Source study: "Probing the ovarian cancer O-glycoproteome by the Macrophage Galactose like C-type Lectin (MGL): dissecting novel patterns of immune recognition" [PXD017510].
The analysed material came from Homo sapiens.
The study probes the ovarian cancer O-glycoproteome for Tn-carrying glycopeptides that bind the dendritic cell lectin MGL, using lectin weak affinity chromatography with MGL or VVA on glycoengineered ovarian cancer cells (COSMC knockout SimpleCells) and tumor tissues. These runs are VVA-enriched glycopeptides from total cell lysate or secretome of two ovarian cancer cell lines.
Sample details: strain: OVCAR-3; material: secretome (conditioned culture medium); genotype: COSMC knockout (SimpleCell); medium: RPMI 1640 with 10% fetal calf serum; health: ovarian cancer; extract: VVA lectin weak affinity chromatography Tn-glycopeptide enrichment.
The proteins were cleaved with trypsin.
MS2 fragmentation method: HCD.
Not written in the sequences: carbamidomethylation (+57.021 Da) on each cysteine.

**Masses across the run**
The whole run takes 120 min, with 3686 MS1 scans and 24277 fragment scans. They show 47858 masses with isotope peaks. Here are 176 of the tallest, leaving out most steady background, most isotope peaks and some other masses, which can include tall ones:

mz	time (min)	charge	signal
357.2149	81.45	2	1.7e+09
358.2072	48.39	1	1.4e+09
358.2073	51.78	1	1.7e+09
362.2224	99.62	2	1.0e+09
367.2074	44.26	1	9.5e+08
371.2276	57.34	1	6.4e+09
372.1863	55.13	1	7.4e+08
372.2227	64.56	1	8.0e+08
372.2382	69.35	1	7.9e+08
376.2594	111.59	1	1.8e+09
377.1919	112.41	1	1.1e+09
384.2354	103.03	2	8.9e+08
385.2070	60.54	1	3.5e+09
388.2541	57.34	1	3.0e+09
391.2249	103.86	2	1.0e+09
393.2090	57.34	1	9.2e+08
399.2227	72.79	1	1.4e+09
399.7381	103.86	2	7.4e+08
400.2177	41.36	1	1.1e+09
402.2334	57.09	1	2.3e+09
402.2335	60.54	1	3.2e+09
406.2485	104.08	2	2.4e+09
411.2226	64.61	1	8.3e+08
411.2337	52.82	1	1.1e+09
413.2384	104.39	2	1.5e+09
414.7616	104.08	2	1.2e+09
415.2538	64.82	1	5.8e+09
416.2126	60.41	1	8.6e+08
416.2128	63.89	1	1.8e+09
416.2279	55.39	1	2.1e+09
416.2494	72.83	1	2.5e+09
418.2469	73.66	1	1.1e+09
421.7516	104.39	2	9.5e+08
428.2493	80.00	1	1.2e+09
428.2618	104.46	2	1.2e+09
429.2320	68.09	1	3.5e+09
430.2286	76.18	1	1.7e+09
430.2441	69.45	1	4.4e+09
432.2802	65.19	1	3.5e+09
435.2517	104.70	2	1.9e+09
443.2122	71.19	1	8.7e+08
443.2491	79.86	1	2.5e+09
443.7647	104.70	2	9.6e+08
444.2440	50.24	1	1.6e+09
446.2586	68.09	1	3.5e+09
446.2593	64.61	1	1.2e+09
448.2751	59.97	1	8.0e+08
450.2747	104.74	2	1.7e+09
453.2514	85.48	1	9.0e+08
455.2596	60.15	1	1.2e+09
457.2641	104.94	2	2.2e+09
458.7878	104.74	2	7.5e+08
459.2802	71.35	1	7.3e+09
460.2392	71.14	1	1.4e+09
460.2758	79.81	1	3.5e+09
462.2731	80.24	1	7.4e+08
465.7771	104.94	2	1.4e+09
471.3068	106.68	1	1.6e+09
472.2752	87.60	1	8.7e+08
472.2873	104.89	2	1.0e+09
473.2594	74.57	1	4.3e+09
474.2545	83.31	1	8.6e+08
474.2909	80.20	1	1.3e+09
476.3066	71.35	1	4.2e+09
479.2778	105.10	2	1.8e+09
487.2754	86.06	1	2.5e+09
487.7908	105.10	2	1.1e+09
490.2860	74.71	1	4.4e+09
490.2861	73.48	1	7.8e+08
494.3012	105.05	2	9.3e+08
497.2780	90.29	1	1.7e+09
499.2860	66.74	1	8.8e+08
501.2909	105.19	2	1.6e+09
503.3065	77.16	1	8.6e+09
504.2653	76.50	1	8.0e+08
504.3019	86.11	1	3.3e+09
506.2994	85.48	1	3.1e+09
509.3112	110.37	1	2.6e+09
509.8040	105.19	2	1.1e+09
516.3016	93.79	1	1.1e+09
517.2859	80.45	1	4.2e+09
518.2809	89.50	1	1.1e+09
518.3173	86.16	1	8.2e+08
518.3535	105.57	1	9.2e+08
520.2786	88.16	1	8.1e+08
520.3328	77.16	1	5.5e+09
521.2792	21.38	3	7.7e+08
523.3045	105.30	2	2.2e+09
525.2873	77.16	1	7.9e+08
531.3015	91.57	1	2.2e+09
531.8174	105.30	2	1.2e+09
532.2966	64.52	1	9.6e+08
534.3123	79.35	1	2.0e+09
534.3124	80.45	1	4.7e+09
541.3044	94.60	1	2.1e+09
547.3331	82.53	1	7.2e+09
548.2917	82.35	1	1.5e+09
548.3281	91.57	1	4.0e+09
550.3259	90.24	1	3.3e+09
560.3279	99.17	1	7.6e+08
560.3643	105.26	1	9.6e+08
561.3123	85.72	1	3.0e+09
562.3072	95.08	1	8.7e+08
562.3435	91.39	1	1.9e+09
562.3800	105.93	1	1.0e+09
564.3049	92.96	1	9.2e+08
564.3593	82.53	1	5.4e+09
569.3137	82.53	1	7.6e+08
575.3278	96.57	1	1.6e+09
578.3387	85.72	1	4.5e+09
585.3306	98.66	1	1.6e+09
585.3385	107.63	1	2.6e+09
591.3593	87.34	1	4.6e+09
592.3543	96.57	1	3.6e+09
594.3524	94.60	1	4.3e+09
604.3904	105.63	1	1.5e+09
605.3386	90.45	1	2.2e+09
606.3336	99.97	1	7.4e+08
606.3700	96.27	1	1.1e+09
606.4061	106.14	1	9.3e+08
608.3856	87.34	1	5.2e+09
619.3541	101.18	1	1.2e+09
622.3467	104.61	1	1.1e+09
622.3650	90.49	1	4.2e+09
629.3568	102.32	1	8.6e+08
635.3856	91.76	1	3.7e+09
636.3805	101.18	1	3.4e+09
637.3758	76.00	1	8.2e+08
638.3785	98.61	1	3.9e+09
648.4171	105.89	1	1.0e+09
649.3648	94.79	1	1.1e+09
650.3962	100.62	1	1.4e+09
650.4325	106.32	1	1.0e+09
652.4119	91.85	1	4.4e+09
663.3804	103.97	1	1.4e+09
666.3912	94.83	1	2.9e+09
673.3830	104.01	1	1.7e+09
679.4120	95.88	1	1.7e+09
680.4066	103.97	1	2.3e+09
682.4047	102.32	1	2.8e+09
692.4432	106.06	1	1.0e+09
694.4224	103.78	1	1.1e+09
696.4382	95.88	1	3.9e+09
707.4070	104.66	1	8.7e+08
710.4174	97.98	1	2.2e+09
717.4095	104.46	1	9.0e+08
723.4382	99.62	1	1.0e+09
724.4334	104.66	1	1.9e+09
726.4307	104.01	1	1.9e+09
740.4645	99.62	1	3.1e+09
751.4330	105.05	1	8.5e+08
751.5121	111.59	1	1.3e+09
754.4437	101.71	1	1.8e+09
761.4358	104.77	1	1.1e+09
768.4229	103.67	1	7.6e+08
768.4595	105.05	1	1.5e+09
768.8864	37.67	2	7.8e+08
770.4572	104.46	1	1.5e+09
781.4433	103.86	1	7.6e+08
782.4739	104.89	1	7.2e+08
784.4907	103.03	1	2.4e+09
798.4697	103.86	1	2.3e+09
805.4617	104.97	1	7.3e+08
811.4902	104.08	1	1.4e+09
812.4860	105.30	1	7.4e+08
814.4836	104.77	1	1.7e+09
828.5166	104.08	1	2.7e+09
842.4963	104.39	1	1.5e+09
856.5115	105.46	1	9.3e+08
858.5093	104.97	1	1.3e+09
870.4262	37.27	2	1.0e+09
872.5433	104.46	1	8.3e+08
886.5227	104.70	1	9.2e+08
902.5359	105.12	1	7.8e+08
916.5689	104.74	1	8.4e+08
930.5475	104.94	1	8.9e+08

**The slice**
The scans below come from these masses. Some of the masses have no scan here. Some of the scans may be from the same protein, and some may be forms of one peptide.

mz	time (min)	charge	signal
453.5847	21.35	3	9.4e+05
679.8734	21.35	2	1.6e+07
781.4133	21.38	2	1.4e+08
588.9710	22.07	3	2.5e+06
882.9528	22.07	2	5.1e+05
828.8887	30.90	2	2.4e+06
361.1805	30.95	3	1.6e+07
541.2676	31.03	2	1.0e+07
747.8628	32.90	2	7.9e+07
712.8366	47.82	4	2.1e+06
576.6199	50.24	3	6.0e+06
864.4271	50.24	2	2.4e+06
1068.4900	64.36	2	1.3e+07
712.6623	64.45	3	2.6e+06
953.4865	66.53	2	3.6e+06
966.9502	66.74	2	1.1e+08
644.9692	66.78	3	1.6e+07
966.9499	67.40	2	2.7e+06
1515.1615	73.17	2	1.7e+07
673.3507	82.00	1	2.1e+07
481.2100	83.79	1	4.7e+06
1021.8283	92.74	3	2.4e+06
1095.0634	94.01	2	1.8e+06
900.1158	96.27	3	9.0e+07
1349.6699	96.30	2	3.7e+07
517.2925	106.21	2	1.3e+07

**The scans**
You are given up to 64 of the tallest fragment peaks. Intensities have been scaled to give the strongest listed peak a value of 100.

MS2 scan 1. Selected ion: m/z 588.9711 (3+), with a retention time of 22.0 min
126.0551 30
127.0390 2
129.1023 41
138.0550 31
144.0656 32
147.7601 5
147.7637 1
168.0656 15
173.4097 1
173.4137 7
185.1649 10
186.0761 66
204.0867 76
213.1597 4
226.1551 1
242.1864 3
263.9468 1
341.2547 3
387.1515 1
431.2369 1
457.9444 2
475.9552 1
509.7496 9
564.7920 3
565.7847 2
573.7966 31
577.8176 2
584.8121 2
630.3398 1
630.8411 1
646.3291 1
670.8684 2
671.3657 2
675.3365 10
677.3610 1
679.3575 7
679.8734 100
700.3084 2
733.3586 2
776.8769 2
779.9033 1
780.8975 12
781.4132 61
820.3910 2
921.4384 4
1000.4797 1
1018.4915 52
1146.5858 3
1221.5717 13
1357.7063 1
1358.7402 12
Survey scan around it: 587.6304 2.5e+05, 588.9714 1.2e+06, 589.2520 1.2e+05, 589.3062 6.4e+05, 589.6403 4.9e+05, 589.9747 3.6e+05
Candidate: VIKPTSSNTAQGR with O-linked sugar of composition HexNAc2 (+406.159 Da); the site is not settled - highly likely, 90%
Protein: Testican-1 (SPOCK1, Q08629)
Fragment assignments:
126.0551 30 ?
127.0390 2 ?
129.1023 41 ?
138.0550 31 HexNAc fragment
144.0656 32 HexNAc fragment
147.7601 5 ?
147.7637 1 ?
168.0656 15 HexNAc-2H2O
173.4097 1 ?
173.4137 7 ?
185.1649 10 a2
186.0761 66 HexNAc-H2O
204.0867 76 HexNAc
213.1597 4 b2
226.1551 1 KP internal
242.1864 3 IK internal
263.9468 1 ?
341.2547 3 b3
387.1515 1 ?
431.2369 1 y4
457.9444 2 ?
475.9552 1 ?
509.7496 9 y10^2
564.7920 3 y11-H2O^2
565.7847 2 ?
573.7966 31 y11^2
577.8176 2 ?
584.8121 2 ?
630.3398 1 y12^2
630.8411 1 y12^2 isotope
646.3291 1 y6
670.8684 2 ?
671.3657 2 ?
675.3365 10 ?
677.3610 1 ?
679.3575 7 ?
679.8734 100 Y0^2
700.3084 2 ?
733.3586 2 y7
776.8769 2 ?
779.9033 1 ?
780.8975 12 ?
781.4132 61 Y1^2
820.3910 2 y8
921.4384 4 y9
1000.4797 1 y10-H2O
1018.4915 52 y10
1146.5858 3 y11
1221.5717 13 ?
1357.7063 1 ?
1358.7402 12 Y0

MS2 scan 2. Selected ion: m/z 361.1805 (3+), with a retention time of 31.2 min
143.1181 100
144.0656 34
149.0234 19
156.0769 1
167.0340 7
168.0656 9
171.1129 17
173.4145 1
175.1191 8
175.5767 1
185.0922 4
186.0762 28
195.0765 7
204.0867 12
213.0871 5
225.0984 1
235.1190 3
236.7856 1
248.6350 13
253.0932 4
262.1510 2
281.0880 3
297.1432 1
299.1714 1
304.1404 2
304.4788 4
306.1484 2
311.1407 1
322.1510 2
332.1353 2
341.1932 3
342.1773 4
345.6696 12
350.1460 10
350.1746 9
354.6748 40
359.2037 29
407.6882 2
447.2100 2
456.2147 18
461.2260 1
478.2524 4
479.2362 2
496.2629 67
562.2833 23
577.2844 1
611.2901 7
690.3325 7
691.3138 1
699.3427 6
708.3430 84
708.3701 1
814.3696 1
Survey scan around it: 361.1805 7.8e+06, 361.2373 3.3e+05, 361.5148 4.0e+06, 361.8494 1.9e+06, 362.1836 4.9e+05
Candidate: no peptide assigned

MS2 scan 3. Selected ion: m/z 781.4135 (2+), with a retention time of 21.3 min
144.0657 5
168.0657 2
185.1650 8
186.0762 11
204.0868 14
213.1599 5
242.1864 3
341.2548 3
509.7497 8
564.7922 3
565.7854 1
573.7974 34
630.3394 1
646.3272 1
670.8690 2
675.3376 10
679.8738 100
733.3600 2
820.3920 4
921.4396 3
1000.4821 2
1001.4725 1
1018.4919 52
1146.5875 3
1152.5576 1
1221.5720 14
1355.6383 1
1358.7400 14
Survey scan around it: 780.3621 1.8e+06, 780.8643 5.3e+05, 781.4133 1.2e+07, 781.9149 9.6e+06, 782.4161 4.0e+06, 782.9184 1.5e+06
Candidate: no peptide assigned

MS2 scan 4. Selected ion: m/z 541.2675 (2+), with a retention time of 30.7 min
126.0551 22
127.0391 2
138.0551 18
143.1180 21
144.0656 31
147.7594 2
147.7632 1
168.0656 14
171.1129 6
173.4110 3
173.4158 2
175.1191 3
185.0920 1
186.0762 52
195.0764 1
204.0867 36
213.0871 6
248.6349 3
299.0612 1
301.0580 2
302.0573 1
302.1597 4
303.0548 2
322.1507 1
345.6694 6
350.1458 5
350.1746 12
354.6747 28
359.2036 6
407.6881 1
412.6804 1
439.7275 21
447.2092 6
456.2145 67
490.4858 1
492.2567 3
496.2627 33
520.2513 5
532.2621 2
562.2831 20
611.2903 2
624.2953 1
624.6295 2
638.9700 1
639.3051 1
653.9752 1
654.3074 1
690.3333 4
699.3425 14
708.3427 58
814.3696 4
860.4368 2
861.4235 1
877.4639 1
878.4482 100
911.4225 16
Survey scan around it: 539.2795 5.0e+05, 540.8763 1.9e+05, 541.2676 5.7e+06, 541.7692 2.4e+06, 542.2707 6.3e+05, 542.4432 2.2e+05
Candidate: GLPDHPS[Glycan:O-HexNAc1]R - highly likely, 90%
Protein: Hypoxia-inducible lipid droplet-associated protein (HILPDA, Q9Y5L2)
Fragment assignments:
126.0551 22 ?
127.0391 2 ?
138.0551 18 HexNAc fragment
143.1180 21 a2
144.0656 31 HexNAc fragment
147.7594 2 ?
147.7632 1 ?
168.0656 14 HexNAc-2H2O
171.1129 6 b2
173.4110 3 ?
173.4158 2 ?
175.1191 3 y1
185.0920 1 PS internal
186.0762 52 HexNAc-H2O
195.0764 1 ?
204.0867 36 HexNAc
213.0871 6 PD internal
248.6349 3 y4^2
299.0612 1 ?
301.0580 2 ?
302.0573 1 ?
302.1597 4 ?
303.0548 2 ?
322.1507 1 HPS internal
345.6694 6 y6-H2O^2
350.1458 5 PDH internal
350.1746 12 ?
354.6747 28 y6^2
359.2036 6 y3
407.6881 1 ?
412.6804 1 ?
439.7275 21 Y0^2
447.2092 6 ?
456.2145 67 ?
490.4858 1 ?
492.2567 3 a5
496.2627 33 y4
520.2513 5 b5
532.2621 2 ?
562.2831 20 ?
611.2903 2 y5
624.2953 1 ?
624.6295 2 ?
638.9700 1 ?
639.3051 1 ?
653.9752 1 ?
654.3074 1 ?
690.3333 4 y6-H2O
699.3425 14 ?
708.3427 58 y6
814.3696 4 ?
860.4368 2 ?
861.4235 1 ?
877.4639 1 ?
878.4482 100 Y0
911.4225 16 ?

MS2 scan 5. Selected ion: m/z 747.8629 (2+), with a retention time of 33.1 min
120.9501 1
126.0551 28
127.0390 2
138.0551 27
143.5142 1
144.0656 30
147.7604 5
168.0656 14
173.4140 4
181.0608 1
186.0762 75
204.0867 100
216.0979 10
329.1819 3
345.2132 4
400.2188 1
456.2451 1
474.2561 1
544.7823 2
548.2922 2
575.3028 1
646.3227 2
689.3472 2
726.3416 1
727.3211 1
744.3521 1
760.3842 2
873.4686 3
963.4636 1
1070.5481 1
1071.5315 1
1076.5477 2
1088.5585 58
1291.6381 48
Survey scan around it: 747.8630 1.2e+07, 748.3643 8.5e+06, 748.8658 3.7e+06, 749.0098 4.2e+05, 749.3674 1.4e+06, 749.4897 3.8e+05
Candidate: SQLANTEPTK, carrying O-linked sugar of composition HexNAc2 (+406.159 Da) at an undetermined site - highly likely, 90%
Protein: Hypoxia-inducible lipid droplet-associated protein (HILPDA, Q9Y5L2)
Fragment assignments:
120.9501 1 ?
126.0551 28 ?
127.0390 2 ?
138.0551 27 HexNAc fragment
143.5142 1 ?
144.0656 30 HexNAc fragment
147.7604 5 ?
168.0656 14 HexNAc-2H2O
173.4140 4 ?
181.0608 1 ?
186.0762 75 HexNAc-H2O
204.0867 100 HexNAc
216.0979 10 b2
329.1819 3 b3
345.2132 4 y3
400.2188 1 b4
456.2451 1 y4-H2O
474.2561 1 y4
544.7823 2 Y0^2
548.2922 2 ?
575.3028 1 y5
646.3227 2 Y1^2
689.3472 2 y6
726.3416 1 b7-H2O
727.3211 1 b7-NH3
744.3521 1 b7
760.3842 2 y7
873.4686 3 y8
963.4636 1 ?
1070.5481 1 ?
1071.5315 1 ?
1076.5477 2 ?
1088.5585 58 Y0
1291.6381 48 Y1

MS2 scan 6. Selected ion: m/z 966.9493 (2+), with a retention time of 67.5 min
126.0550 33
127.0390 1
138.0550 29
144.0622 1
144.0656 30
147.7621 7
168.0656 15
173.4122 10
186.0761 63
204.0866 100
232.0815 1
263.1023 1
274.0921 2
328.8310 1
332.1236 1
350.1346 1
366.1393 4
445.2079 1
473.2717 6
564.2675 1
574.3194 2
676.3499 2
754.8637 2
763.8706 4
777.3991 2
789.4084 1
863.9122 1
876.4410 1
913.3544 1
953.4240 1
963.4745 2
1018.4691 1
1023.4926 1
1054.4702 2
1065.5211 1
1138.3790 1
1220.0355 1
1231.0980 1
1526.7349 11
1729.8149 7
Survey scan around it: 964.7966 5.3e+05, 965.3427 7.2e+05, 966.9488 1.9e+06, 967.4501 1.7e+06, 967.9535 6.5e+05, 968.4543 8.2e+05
Candidate: DFSLT[HexNAc]S[HexNAc]SSQTPGATK - less likely, 25% or DFSLTS[HexNAc]S[HexNAc]SQTPGATK - less likely, 10%
Localization is not certain.
Protein: Podocalyxin-like protein 2 (PODXL2, Q9NZ53), if the peptide is right
Fragment assignments (top candidate):
126.0550 33 ?
127.0390 1 ?
138.0550 29 ?
144.0622 1 ?
144.0656 30 ?
147.7621 7 ?
168.0656 15 ?
173.4122 10 ?
186.0761 63 ?
204.0866 100 ?
232.0815 1 ?
263.1023 1 b2
274.0921 2 ?
328.8310 1 ?
332.1236 1 b3-H2O
350.1346 1 b3
366.1393 4 ?
445.2079 1 b4-H2O
473.2717 6 y5
564.2675 1 ?
574.3194 2 y6
676.3499 2 ?
754.8637 2 ?
763.8706 4 ?
777.3991 2 ?
789.4084 1 y8
863.9122 1 ?
876.4410 1 y9
913.3544 1 ?
953.4240 1 ?
963.4745 2 ?
1018.4691 1 ?
1023.4926 1 ?
1054.4702 2 ?
1065.5211 1 ?
1138.3790 1 ?
1220.0355 1 ?
1231.0980 1 ?
1526.7349 11 ?
1729.8149 7 ?

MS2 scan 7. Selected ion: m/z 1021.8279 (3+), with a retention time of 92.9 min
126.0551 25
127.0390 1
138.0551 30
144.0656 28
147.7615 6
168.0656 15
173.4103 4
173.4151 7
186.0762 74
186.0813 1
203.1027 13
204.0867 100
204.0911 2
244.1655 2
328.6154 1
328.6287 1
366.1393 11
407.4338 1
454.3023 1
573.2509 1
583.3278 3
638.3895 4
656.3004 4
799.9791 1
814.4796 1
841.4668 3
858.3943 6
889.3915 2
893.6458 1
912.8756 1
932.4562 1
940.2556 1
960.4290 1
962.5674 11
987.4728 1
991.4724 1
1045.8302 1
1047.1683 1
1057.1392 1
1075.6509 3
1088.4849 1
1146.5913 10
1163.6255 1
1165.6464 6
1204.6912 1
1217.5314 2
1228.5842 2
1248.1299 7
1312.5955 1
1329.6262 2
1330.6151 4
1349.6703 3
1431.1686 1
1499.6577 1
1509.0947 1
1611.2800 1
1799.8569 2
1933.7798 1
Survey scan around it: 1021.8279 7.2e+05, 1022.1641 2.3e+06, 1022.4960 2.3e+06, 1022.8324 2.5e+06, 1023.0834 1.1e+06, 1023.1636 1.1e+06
Candidate: AGSIEDTSQAQELPNLPSPLPK with O-linked sugar of composition HexNAc3Hex1 (+771.291 Da) (unlocalised) - highly likely, 90%
Protein: Podocalyxin-like protein 2 (PODXL2, Q9NZ53)
Fragment assignments:
126.0551 25 ?
127.0390 1 ?
138.0551 30 HexNAc fragment
144.0656 28 HexNAc fragment
147.7615 6 ?
168.0656 15 HexNAc-2H2O
173.4103 4 ?
173.4151 7 ?
186.0762 74 HexNAc-H2O
186.0813 1 ?
203.1027 13 ?
204.0867 100 HexNAc
204.0911 2 ?
244.1655 2 y2
328.6154 1 ?
328.6287 1 ?
366.1393 11 HexHexNAc
407.4338 1 ?
454.3023 1 y4
573.2509 1 b6
583.3278 3 ?
638.3895 4 y6
656.3004 4 ?
799.9791 1 ?
814.4796 1 ?
841.4668 3 ?
858.3943 6 ?
889.3915 2 b9
893.6458 1 ?
912.8756 1 ?
932.4562 1 ?
940.2556 1 ?
960.4290 1 b10
962.5674 11 y9
987.4728 1 ?
991.4724 1 ?
1045.8302 1 ?
1047.1683 1 ?
1057.1392 1 ?
1075.6509 3 y10
1088.4849 1 b11
1146.5913 10 Y0^2
1163.6255 1 ?
1165.6464 6 ?
1204.6912 1 y11
1217.5314 2 b12
1228.5842 2 ?
1248.1299 7 Y1^2
1312.5955 1 b13-H2O
1329.6262 2 ?
1330.6151 4 b13
1349.6703 3 ?
1431.1686 1 ?
1499.6577 1 ?
1509.0947 1 ?
1611.2800 1 ?
1799.8569 2 ?
1933.7798 1 ?

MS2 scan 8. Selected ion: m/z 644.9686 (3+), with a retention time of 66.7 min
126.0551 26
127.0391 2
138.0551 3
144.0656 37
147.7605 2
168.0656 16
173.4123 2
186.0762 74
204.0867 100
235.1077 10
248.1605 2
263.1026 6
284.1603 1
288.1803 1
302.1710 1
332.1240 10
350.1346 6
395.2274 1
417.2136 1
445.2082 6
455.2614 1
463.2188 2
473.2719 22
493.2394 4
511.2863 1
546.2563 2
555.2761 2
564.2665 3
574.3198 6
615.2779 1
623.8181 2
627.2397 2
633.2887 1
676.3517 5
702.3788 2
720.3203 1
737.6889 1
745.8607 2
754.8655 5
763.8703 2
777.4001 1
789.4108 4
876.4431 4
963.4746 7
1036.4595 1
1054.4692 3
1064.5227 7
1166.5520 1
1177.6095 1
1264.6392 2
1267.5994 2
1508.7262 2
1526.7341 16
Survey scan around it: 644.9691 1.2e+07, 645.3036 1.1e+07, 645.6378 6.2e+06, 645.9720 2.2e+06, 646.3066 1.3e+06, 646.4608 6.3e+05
Candidate: DFSLT[HexNAc]S[HexNAc]SSQTPGATK - about even, 45% or DFSLTS[HexNAc]S[HexNAc]SQTPGATK - less likely, 25% or DFSLTSS[HexNAc]S[HexNAc]QTPGATK - less likely, 15%
Localization is not certain.
Protein: Podocalyxin-like protein 2 (PODXL2, Q9NZ53), if the peptide is right
Fragment assignments (top candidate):
126.0551 26 ?
127.0391 2 ?
138.0551 3 ?
144.0656 37 ?
147.7605 2 ?
168.0656 16 ?
173.4123 2 ?
186.0762 74 ?
204.0867 100 ?
235.1077 10 a2
248.1605 2 y2
263.1026 6 b2
284.1603 1 ?
288.1803 1 ?
302.1710 1 y3-NH3
332.1240 10 b3-H2O
350.1346 6 b3
395.2274 1 ?
417.2136 1 ?
445.2082 6 b4-H2O
455.2614 1 y5-H2O
463.2188 2 b4
473.2719 22 y5
493.2394 4 ?
511.2863 1 ?
546.2563 2 ?
555.2761 2 ?
564.2665 3 ?
574.3198 6 y6
615.2779 1 ?
623.8181 2 ?
627.2397 2 ?
633.2887 1 ?
676.3517 5 ?
702.3788 2 y7
720.3203 1 ?
737.6889 1 ?
745.8607 2 ?
754.8655 5 ?
763.8703 2 ?
777.4001 1 ?
789.4108 4 y8
876.4431 4 y9
963.4746 7 ?
1036.4595 1 ?
1054.4692 3 ?
1064.5227 7 ?
1166.5520 1 y10
1177.6095 1 ?
1264.6392 2 ?
1267.5994 2 ?
1508.7262 2 ?
1526.7341 16 ?

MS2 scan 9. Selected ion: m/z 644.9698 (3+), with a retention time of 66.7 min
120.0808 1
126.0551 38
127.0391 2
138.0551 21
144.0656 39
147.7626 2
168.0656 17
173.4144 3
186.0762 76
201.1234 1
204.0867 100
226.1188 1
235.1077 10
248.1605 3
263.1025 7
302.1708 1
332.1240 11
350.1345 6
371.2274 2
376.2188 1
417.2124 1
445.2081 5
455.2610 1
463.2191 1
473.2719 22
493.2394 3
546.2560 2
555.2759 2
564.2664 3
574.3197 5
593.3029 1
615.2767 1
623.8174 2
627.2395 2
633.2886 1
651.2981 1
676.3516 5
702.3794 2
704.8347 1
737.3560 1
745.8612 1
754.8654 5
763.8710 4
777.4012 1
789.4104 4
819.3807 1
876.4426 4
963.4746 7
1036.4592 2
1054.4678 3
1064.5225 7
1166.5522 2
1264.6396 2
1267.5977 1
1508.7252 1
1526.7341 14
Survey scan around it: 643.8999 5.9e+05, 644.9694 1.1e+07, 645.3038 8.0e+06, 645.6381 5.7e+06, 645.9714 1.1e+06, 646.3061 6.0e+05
Candidate: DFSLTSSSQTPGATK, carrying O-linked sugar of composition HexNAc2 (+406.159 Da) at an undetermined site - highly likely, 90%
Protein: Podocalyxin-like protein 2 (PODXL2, Q9NZ53)
Fragment assignments:
120.0808 1 imm(F)
126.0551 38 ?
127.0391 2 ?
138.0551 21 HexNAc fragment
144.0656 39 HexNAc fragment
147.7626 2 ?
168.0656 17 HexNAc-2H2O
173.4144 3 ?
186.0762 76 HexNAc-H2O
201.1234 1 SL internal
204.0867 100 HexNAc
226.1188 1 PGA internal
235.1077 10 a2
248.1605 3 y2
263.1025 7 b2
302.1708 1 y3-NH3
332.1240 11 b3-H2O
350.1345 6 b3
371.2274 2 ?
376.2188 1 y4
417.2124 1 ?
445.2081 5 b4-H2O
455.2610 1 y5-H2O
463.2191 1 b4
473.2719 22 y5
493.2394 3 ?
546.2560 2 b5-H2O
555.2759 2 ?
564.2664 3 b5
574.3197 5 y6
593.3029 1 ?
615.2767 1 ?
623.8174 2 y13-H2O^2
627.2395 2 ?
633.2886 1 b6-H2O
651.2981 1 b6
676.3516 5 ?
702.3794 2 y7
704.8347 1 ?
737.3560 1 ?
745.8612 1 ?
754.8654 5 ?
763.8710 4 Y0^2
777.4012 1 ?
789.4104 4 y8
819.3807 1 ?
876.4426 4 y9
963.4746 7 y10
1036.4592 2 b10-H2O
1054.4678 3 b10
1064.5225 7 y11
1166.5522 2 ?
1264.6396 2 y13
1267.5977 1 ?
1508.7252 1 ?
1526.7341 14 Y0

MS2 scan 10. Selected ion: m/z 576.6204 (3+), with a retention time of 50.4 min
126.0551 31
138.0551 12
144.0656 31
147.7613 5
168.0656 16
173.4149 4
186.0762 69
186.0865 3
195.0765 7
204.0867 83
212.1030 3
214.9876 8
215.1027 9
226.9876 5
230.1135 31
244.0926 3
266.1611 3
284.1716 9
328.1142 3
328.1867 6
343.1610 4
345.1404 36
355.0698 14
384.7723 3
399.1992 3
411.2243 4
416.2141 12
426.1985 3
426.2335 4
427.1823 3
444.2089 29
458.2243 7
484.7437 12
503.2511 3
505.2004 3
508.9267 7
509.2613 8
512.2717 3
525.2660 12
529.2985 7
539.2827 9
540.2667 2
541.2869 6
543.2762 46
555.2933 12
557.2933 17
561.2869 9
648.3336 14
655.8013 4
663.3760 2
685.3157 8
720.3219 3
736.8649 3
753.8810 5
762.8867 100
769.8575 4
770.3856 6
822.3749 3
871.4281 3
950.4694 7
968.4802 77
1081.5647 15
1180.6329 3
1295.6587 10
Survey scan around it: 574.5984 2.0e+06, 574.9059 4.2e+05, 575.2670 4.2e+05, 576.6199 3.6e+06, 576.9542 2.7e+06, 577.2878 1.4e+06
Candidate: TQDVLPTSQGVDHK and O-linked sugar of composition HexNAc1 (+203.079 Da), position not fixed by the fragments - highly likely, 90%
Protein: Roundabout homolog 1 (ROBO1, Q9Y6N7)
Fragment assignments:
126.0551 31 ?
138.0551 12 HexNAc fragment
144.0656 31 HexNAc fragment
147.7613 5 ?
168.0656 16 HexNAc-2H2O
173.4149 4 ?
186.0762 69 HexNAc-H2O
186.0865 3 QG internal
195.0765 7 ?
204.0867 83 HexNAc
212.1030 3 b2-H2O
214.9876 8 ?
215.1027 9 DV internal
226.9876 5 ?
230.1135 31 b2
244.0926 3 QD internal
266.1611 3 y2-H2O
284.1716 9 y2
328.1142 3 b3-NH3
328.1867 6 DVL internal
343.1610 4 QDV internal
345.1404 36 b3
355.0698 14 ?
384.7723 3 ?
399.1992 3 y3
411.2243 4 ?
416.2141 12 a4
426.1985 3 b4-H2O
426.2335 4 ?
427.1823 3 b4-NH3
444.2089 29 b4
458.2243 7 ?
484.7437 12 y9^2
503.2511 3 ?
505.2004 3 ?
508.9267 7 Y0^3
509.2613 8 Y0^3 isotope
512.2717 3 ?
525.2660 12 ?
529.2985 7 a5
539.2827 9 b5-H2O
540.2667 2 b5-NH3
541.2869 6 y10^2
543.2762 46 ?
555.2933 12 y5
557.2933 17 b5
561.2869 9 ?
648.3336 14 y12^2
655.8013 4 ?
663.3760 2 ?
685.3157 8 ?
720.3219 3 ?
736.8649 3 ?
753.8810 5 ?
762.8867 100 Y0^2
769.8575 4 ?
770.3856 6 y7
822.3749 3 ?
871.4281 3 y8
950.4694 7 y9-H2O
968.4802 77 y9
1081.5647 15 y10
1180.6329 3 y11
1295.6587 10 y12

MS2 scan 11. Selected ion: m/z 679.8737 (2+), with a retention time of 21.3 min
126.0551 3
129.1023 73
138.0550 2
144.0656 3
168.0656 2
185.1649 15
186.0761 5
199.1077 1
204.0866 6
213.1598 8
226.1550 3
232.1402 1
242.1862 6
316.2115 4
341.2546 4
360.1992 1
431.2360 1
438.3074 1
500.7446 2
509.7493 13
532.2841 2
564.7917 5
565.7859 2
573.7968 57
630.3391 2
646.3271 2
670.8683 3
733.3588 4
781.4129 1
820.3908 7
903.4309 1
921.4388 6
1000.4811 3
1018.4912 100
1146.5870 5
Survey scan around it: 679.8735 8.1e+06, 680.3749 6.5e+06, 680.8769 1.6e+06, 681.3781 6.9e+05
Candidate: VIKPTSSNTAQGR - almost certain, 99%
Protein: Testican-1 (SPOCK1, Q08629)
Fragment assignments:
126.0551 3 ?
129.1023 73 ?
138.0550 2 ?
144.0656 3 ?
168.0656 2 ?
185.1649 15 a2
186.0761 5 ?
199.1077 1 PT internal
204.0866 6 ?
213.1598 8 b2
226.1550 3 KP internal
232.1402 1 y2
242.1862 6 IK internal
316.2115 4 ?
341.2546 4 b3
360.1992 1 y3
431.2360 1 y4
438.3074 1 b4
500.7446 2 y10-H2O^2
509.7493 13 y10^2
532.2841 2 y5
564.7917 5 y11-H2O^2
565.7859 2 ?
573.7968 57 y11^2
630.3391 2 y12^2
646.3271 2 y6
670.8683 3 precursor-H2O^2
733.3588 4 y7
781.4129 1 ?
820.3908 7 y8
903.4309 1 y9-H2O
921.4388 6 y9
1000.4811 3 y10-H2O
1018.4912 100 y10
1146.5870 5 y11

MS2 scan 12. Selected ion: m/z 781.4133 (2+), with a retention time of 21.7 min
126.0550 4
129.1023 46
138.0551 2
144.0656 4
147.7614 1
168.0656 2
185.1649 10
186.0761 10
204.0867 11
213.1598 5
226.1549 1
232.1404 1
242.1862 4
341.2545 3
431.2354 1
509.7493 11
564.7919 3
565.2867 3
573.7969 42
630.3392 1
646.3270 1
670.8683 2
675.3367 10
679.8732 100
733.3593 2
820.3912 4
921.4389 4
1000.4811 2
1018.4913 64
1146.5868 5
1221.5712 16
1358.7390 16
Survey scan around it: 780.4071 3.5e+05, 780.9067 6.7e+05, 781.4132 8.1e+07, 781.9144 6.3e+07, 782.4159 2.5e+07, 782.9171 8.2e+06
Candidate: none found

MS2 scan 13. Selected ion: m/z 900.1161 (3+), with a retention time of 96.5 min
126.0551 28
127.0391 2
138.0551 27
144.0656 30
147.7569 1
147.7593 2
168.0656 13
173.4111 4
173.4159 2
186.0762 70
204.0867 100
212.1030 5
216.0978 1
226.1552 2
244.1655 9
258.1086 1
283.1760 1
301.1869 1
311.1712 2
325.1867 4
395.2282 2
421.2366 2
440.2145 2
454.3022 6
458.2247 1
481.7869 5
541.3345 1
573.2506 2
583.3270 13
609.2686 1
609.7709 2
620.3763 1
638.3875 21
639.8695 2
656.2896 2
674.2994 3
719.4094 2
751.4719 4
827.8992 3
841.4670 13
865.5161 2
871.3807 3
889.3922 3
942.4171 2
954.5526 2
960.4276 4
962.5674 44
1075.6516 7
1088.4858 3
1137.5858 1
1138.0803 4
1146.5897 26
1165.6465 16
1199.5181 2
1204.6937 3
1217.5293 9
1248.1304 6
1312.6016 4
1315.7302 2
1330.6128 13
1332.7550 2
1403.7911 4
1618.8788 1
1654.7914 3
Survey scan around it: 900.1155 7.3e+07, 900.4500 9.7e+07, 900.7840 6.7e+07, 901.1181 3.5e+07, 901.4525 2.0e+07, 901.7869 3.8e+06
Candidate: AGSIEDTSQAQELPNLPSPLPK with O-linked sugar of composition HexNAc2 (+406.159 Da); the site is not settled - highly likely, 90%
Protein: Podocalyxin-like protein 2 (PODXL2, Q9NZ53)
Fragment assignments:
126.0551 28 ?
127.0391 2 ?
138.0551 27 HexNAc fragment
144.0656 30 HexNAc fragment
147.7569 1 ?
147.7593 2 ?
168.0656 13 HexNAc-2H2O
173.4111 4 ?
173.4159 2 ?
186.0762 70 HexNAc-H2O
204.0867 100 HexNAc
212.1030 5 PN internal
216.0978 1 b3
226.1552 2 y2-H2O
244.1655 9 y2
258.1086 1 QE internal
283.1760 1 ?
301.1869 1 ?
311.1712 2 b4-H2O
325.1867 4 LPN internal
395.2282 2 LPSP internal
421.2366 2 ?
440.2145 2 b5-H2O
454.3022 6 y4
458.2247 1 b5
481.7869 5 y9^2
541.3345 1 y5
573.2506 2 b6
583.3270 13 ?
609.2686 1 ?
609.7709 2 ?
620.3763 1 y6-H2O
638.3875 21 y6
639.8695 2 ?
656.2896 2 b7-H2O
674.2994 3 b7
719.4094 2 ?
751.4719 4 y7
827.8992 3 ?
841.4670 13 ?
865.5161 2 y8
871.3807 3 b9-H2O
889.3922 3 b9
942.4171 2 b10-H2O
954.5526 2 ?
960.4276 4 b10
962.5674 44 y9
1075.6516 7 y10
1088.4858 3 b11
1137.5858 1 ?
1138.0803 4 ?
1146.5897 26 Y0^2
1165.6465 16 ?
1199.5181 2 b12-H2O
1204.6937 3 y11
1217.5293 9 b12
1248.1304 6 Y1^2
1312.6016 4 b13-H2O
1315.7302 2 y12-NH3
1330.6128 13 b13
1332.7550 2 y12
1403.7911 4 y13
1618.8788 1 y15
1654.7914 3 b16

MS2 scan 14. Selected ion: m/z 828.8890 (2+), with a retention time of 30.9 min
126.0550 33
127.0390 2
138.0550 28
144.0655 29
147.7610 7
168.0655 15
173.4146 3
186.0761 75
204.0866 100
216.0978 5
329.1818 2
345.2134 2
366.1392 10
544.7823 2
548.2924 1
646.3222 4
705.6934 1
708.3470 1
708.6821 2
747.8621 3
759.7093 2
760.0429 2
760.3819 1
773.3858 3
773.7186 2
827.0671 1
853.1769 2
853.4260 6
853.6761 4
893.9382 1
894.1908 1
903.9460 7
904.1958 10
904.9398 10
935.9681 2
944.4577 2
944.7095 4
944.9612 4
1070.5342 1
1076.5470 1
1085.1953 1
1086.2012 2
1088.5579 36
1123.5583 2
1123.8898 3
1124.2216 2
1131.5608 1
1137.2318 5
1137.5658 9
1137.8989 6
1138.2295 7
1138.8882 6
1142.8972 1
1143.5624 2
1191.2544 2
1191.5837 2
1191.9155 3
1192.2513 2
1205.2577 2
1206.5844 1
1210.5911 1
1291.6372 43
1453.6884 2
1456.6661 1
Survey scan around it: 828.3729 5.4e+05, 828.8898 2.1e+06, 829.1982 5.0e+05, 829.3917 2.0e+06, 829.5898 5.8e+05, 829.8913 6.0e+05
Candidate: no reliable match

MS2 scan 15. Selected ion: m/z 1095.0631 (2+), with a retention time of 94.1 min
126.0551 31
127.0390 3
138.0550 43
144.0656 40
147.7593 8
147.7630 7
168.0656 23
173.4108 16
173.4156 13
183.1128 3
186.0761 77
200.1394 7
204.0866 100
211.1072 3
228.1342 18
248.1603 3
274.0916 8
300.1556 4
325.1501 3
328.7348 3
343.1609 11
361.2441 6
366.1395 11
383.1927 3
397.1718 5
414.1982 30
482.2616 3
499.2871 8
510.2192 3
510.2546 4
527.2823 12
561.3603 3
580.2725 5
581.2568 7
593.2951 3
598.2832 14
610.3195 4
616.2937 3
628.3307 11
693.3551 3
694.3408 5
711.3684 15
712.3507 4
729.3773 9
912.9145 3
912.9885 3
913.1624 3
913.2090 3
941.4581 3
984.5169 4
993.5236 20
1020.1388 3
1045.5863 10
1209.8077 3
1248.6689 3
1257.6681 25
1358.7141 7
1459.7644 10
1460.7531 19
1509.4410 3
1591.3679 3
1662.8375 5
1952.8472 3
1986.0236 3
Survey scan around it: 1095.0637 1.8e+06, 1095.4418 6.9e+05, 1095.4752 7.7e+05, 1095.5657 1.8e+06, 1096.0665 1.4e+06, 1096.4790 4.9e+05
Candidate: NLDAITTPDPTT[HexNAc]NASLLTK - less likely, 35% or NLDAITTPDPT[HexNAc]TNASLLTK - less likely, 30% or NLDAITTPDPTTN[HexNAc]ASLLTK - less likely, 20%
Localization is not certain.
Protein: Interleukin-6 (IL6, P05231)
Fragment assignments (top candidate):
126.0551 31 ?
127.0390 3 ?
138.0550 43 ?
144.0656 40 ?
147.7593 8 ?
147.7630 7 ?
168.0656 23 ?
173.4108 16 ?
173.4156 13 ?
183.1128 3 ?
186.0761 77 ?
200.1394 7 a2
204.0866 100 ?
211.1072 3 b2-NH3
228.1342 18 b2
248.1603 3 y2
274.0916 8 ?
300.1556 4 LDA internal
325.1501 3 b3-H2O
328.7348 3 ?
343.1609 11 b3
361.2441 6 y3
366.1395 11 ?
383.1927 3 ?
397.1718 5 b4-NH3
414.1982 30 b4
482.2616 3 ?
499.2871 8 a5
510.2192 3 ?
510.2546 4 b5-NH3
527.2823 12 b5
561.3603 3 y5
580.2725 5 ?
581.2568 7 ?
593.2951 3 ?
598.2832 14 ?
610.3195 4 b6-H2O
616.2937 3 ?
628.3307 11 b6
693.3551 3 ?
694.3408 5 ?
711.3684 15 b7-H2O
712.3507 4 b7-NH3
729.3773 9 b7
912.9145 3 ?
912.9885 3 ?
913.1624 3 ?
913.2090 3 ?
941.4581 3 b9
984.5169 4 ?
993.5236 20 ?
1020.1388 3 ?
1045.5863 10 ?
1209.8077 3 ?
1248.6689 3 y10
1257.6681 25 ?
1358.7141 7 ?
1459.7644 10 ?
1460.7531 19 y12
1509.4410 3 ?
1591.3679 3 ?
1662.8375 5 y14
1952.8472 3 ?
1986.0236 3 ?

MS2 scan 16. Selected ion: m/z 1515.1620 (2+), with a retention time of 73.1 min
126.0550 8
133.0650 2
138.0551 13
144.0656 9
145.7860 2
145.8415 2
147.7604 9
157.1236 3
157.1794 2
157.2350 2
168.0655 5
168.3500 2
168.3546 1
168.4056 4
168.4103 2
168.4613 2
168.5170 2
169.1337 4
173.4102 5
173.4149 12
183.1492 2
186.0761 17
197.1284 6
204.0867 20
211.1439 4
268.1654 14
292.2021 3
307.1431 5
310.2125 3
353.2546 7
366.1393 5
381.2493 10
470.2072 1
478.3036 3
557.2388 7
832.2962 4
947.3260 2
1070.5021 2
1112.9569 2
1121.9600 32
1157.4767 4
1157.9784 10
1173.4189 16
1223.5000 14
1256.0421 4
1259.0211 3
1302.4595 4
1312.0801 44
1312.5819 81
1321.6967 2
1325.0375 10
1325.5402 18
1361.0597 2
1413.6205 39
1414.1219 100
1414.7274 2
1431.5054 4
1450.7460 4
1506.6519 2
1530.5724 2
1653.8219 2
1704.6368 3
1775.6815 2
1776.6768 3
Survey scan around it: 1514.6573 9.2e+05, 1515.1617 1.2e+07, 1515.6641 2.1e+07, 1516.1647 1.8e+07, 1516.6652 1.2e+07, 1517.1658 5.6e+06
Candidate: IPVAPPT[HexNAc]T[HexNAc]AASSVEEPEDCDSYCK - less likely, 35%
Protein: Netrin-1 (NTN1, O95631), if the peptide is right
Fragment assignments:
126.0550 8 ?
133.0650 2 ?
138.0551 13 ?
144.0656 9 ?
145.7860 2 ?
145.8415 2 ?
147.7604 9 ?
157.1236 3 ?
157.1794 2 ?
157.2350 2 ?
168.0655 5 ?
168.3500 2 ?
168.3546 1 ?
168.4056 4 ?
168.4103 2 ?
168.4613 2 ?
168.5170 2 ?
169.1337 4 ?
173.4102 5 ?
173.4149 12 ?
183.1492 2 a2
186.0761 17 ?
197.1284 6 ?
204.0867 20 ?
211.1439 4 b2
268.1654 14 ?
292.2021 3 b3-H2O
307.1431 5 y2
310.2125 3 b3
353.2546 7 a4
366.1393 5 ?
381.2493 10 b4
470.2072 1 y3
478.3036 3 b5
557.2388 7 y4
832.2962 4 y6
947.3260 2 y7
1070.5021 2 ?
1112.9569 2 ?
1121.9600 32 ?
1157.4767 4 ?
1157.9784 10 ?
1173.4189 16 y9
1223.5000 14 ?
1256.0421 4 ?
1259.0211 3 ?
1302.4595 4 y10
1312.0801 44 ?
1312.5819 81 ?
1321.6967 2 ?
1325.0375 10 y20^2
1325.5402 18 y20^2 isotope
1361.0597 2 ?
1413.6205 39 ?
1414.1219 100 ?
1414.7274 2 ?
1431.5054 4 y11
1450.7460 4 ?
1506.6519 2 precursor-NH3^2
1530.5724 2 y12
1653.8219 2 ?
1704.6368 3 y14
1775.6815 2 y15
1776.6768 3 y15 isotope

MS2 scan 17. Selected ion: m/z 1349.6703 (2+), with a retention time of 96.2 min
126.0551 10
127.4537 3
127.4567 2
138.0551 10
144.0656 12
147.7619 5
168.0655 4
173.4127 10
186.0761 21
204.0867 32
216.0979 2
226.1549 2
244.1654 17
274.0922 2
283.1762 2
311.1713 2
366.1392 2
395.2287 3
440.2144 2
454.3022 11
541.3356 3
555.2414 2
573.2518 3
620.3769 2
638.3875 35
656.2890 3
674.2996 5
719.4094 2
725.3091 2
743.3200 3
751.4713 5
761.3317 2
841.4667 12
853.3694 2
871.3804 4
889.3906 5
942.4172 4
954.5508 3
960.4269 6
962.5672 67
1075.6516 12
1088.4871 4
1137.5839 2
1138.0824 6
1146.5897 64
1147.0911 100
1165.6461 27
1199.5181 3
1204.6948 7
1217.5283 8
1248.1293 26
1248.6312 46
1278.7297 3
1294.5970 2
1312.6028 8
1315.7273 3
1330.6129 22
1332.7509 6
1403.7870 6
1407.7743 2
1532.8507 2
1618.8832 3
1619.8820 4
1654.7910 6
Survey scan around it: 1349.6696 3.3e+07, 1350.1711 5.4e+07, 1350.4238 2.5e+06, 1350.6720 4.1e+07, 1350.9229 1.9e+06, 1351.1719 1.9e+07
Candidate: unknown

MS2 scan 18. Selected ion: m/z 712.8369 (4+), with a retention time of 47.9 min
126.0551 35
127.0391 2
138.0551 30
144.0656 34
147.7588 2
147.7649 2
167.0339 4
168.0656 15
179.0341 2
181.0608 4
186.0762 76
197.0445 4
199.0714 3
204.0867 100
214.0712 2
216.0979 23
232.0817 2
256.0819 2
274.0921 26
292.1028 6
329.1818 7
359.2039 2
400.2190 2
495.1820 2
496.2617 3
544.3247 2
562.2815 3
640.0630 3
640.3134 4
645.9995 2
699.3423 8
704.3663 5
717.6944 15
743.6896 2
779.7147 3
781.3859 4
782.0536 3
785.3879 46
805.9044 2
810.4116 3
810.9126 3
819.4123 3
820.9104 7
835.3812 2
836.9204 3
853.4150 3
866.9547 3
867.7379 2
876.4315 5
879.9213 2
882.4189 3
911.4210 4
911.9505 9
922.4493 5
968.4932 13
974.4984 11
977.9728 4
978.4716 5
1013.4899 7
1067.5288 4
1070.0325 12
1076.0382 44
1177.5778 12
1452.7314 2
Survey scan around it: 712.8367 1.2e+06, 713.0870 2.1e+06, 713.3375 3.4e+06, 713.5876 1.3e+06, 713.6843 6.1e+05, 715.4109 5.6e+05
Candidate: no confident match

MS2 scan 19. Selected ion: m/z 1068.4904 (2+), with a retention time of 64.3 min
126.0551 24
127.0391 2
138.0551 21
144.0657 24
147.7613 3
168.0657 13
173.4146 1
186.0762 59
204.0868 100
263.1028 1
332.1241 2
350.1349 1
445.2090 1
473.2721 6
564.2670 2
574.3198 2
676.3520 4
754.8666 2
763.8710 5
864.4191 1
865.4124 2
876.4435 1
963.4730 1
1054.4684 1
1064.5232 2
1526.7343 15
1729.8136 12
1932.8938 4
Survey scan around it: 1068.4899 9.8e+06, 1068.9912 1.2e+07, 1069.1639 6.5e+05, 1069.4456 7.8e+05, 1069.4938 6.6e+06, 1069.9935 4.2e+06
Candidate: DFSLTSSSQTPGATK plus O-linked sugar of composition HexNAc3 (+609.238 Da), site not determined - highly likely, 90%
Protein: Podocalyxin-like protein 2 (PODXL2, Q9NZ53)
Fragment assignments:
126.0551 24 ?
127.0391 2 ?
138.0551 21 HexNAc fragment
144.0657 24 HexNAc fragment
147.7613 3 ?
168.0657 13 HexNAc-2H2O
173.4146 1 ?
186.0762 59 HexNAc-H2O
204.0868 100 HexNAc
263.1028 1 b2
332.1241 2 b3-H2O
350.1349 1 b3
445.2090 1 b4-H2O
473.2721 6 y5
564.2670 2 b5
574.3198 2 y6
676.3520 4 ?
754.8666 2 ?
763.8710 5 Y0^2
864.4191 1 ?
865.4124 2 Y1^2
876.4435 1 y9
963.4730 1 y10
1054.4684 1 b10
1064.5232 2 y11
1526.7343 15 Y0
1729.8136 12 Y1
1932.8938 4 ?

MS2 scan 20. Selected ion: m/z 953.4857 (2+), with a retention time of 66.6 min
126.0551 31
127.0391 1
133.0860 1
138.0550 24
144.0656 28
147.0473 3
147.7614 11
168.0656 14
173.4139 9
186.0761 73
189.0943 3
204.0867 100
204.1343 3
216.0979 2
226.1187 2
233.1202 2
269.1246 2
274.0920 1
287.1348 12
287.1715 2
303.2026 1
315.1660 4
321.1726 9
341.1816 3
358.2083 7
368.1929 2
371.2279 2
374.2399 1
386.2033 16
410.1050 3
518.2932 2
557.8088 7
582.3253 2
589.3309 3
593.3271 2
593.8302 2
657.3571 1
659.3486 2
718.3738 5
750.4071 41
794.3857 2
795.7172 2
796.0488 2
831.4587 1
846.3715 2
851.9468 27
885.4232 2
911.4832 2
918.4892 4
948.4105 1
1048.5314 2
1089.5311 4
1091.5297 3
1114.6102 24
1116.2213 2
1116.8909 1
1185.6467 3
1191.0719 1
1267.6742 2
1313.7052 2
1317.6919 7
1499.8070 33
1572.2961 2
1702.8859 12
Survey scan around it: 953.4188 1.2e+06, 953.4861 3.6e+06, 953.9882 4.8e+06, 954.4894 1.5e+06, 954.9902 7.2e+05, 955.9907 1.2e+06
Candidate: none found

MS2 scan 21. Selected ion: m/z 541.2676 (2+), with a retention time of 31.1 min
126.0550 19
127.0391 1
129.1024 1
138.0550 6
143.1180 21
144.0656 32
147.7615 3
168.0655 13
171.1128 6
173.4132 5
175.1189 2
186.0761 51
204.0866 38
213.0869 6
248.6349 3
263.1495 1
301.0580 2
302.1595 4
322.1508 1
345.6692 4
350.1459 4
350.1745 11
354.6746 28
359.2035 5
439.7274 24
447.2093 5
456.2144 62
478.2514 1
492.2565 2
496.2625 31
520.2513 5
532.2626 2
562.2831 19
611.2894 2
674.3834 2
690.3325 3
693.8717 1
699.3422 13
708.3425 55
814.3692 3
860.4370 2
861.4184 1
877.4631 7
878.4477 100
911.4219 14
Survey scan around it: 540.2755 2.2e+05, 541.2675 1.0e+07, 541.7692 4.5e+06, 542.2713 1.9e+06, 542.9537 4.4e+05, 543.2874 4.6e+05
Candidate: GLPDHPS[Glycan:O-HexNAc1]R - highly likely, 90%
Protein: Hypoxia-inducible lipid droplet-associated protein (HILPDA, Q9Y5L2)
Fragment assignments:
126.0550 19 ?
127.0391 1 ?
129.1024 1 ?
138.0550 6 HexNAc fragment
143.1180 21 a2
144.0656 32 HexNAc fragment
147.7615 3 ?
168.0655 13 HexNAc-2H2O
171.1128 6 b2
173.4132 5 ?
175.1189 2 y1
186.0761 51 HexNAc-H2O
204.0866 38 HexNAc
213.0869 6 PD internal
248.6349 3 y4^2
263.1495 1 ?
301.0580 2 ?
302.1595 4 ?
322.1508 1 HPS internal
345.6692 4 y6-H2O^2
350.1459 4 PDH internal
350.1745 11 ?
354.6746 28 y6^2
359.2035 5 y3
439.7274 24 Y0^2
447.2093 5 ?
456.2144 62 ?
478.2514 1 y4-H2O
492.2565 2 a5
496.2625 31 y4
520.2513 5 b5
532.2626 2 ?
562.2831 19 ?
611.2894 2 y5
674.3834 2 ?
690.3325 3 y6-H2O
693.8717 1 ?
699.3422 13 ?
708.3425 55 y6
814.3692 3 ?
860.4370 2 ?
861.4184 1 ?
877.4631 7 ?
878.4477 100 Y0
911.4219 14 ?

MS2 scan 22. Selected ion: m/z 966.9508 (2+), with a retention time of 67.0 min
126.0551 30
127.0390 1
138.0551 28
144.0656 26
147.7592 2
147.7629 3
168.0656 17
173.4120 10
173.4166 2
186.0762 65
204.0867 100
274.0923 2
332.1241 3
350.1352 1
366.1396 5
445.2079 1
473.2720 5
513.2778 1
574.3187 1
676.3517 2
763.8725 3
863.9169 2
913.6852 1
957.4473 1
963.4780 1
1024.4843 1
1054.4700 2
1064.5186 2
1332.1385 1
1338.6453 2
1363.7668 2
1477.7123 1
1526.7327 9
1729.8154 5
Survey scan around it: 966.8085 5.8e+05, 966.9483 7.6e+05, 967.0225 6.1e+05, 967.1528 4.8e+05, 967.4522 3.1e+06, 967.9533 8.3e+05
Candidate: no peptide assigned

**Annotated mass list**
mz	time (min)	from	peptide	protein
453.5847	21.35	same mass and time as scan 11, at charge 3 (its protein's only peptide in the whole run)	VIKPTSSNTAQGR	SPOCK1 (rests on one peptide)
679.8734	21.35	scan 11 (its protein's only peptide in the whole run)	VIKPTSSNTAQGR	SPOCK1 (rests on one peptide)
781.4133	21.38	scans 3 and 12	unknown	-
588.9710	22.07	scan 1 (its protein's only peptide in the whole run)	VIKPTSSNTAQGR plus O-linked sugar of composition HexNAc2 (+406.159 Da), site not determined	SPOCK1 (rests on one peptide)
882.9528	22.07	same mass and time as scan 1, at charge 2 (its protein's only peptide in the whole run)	VIKPTSSNTAQGR with O-linked sugar of composition HexNAc2 (+406.159 Da) (unlocalised)	SPOCK1 (rests on one peptide)
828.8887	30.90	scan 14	unknown	-
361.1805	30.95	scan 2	unknown	-
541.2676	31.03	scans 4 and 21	GLPDHPS[Glycan:O-HexNAc1]R	HILPDA
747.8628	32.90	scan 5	SQLANTEPTK with O-linked sugar of composition HexNAc2 (+406.159 Da) (unlocalised)	HILPDA
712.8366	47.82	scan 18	unknown	-
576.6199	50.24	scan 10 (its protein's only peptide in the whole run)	TQDVLPTSQGVDHK with O-linked sugar of composition HexNAc1 (+203.079 Da); the site is not settled	ROBO1 (rests on one peptide)
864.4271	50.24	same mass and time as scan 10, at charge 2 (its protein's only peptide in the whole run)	TQDVLPTSQGVDHK with O-linked sugar of composition HexNAc1 (+203.079 Da) (unlocalised)	ROBO1 (rests on one peptide)
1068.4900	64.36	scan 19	DFSLTSSSQTPGATK and O-linked sugar of composition HexNAc3 (+609.238 Da), position not fixed by the fragments	PODXL2
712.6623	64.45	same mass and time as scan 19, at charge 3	DFSLTSSSQTPGATK and O-linked sugar of composition HexNAc3 (+609.238 Da), position not fixed by the fragments	PODXL2
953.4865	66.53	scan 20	unknown	-
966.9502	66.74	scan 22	unknown	-
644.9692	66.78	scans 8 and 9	DFSLTSSSQTPGATK with O-linked sugar of composition HexNAc2 (+406.159 Da) (unlocalised)	PODXL2
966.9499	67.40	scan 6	DFSLT[HexNAc]S[HexNAc]SSQTPGATK (only a guess)	PODXL2, if the peptide is right
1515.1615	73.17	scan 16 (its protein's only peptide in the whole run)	IPVAPPT[HexNAc]T[HexNAc]AASSVEEPEDCDSYCK (only a guess)	NTN1, if the peptide is right (rests on one peptide)
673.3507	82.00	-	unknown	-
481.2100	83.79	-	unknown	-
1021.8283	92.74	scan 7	AGSIEDTSQAQELPNLPSPLPK with O-linked sugar of composition HexNAc3Hex1 (+771.291 Da) (unlocalised)	PODXL2
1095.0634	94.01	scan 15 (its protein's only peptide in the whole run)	NLDAITTPDPTT[HexNAc]NASLLTK (site uncertain)	IL6 (rests on one peptide)
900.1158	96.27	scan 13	AGSIEDTSQAQELPNLPSPLPK with O-linked sugar of composition HexNAc2 (+406.159 Da); the site is not settled	PODXL2
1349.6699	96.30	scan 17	unknown	-
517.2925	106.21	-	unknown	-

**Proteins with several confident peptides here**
- Scans 4, 5 and 21: 2 peptides of Hypoxia-inducible lipid droplet-associated protein (HILPDA, Q9Y5L2). These scans cover residues 44-61 of its 63 residues.
- Scans 7, 9, 13 and 19: 2 peptides of Podocalyxin-like protein 2 (PODXL2, Q9NZ53). These scans cover residues 127-148 and 205-219 of its 605 residues. Scans 6 and 8 may belong here too.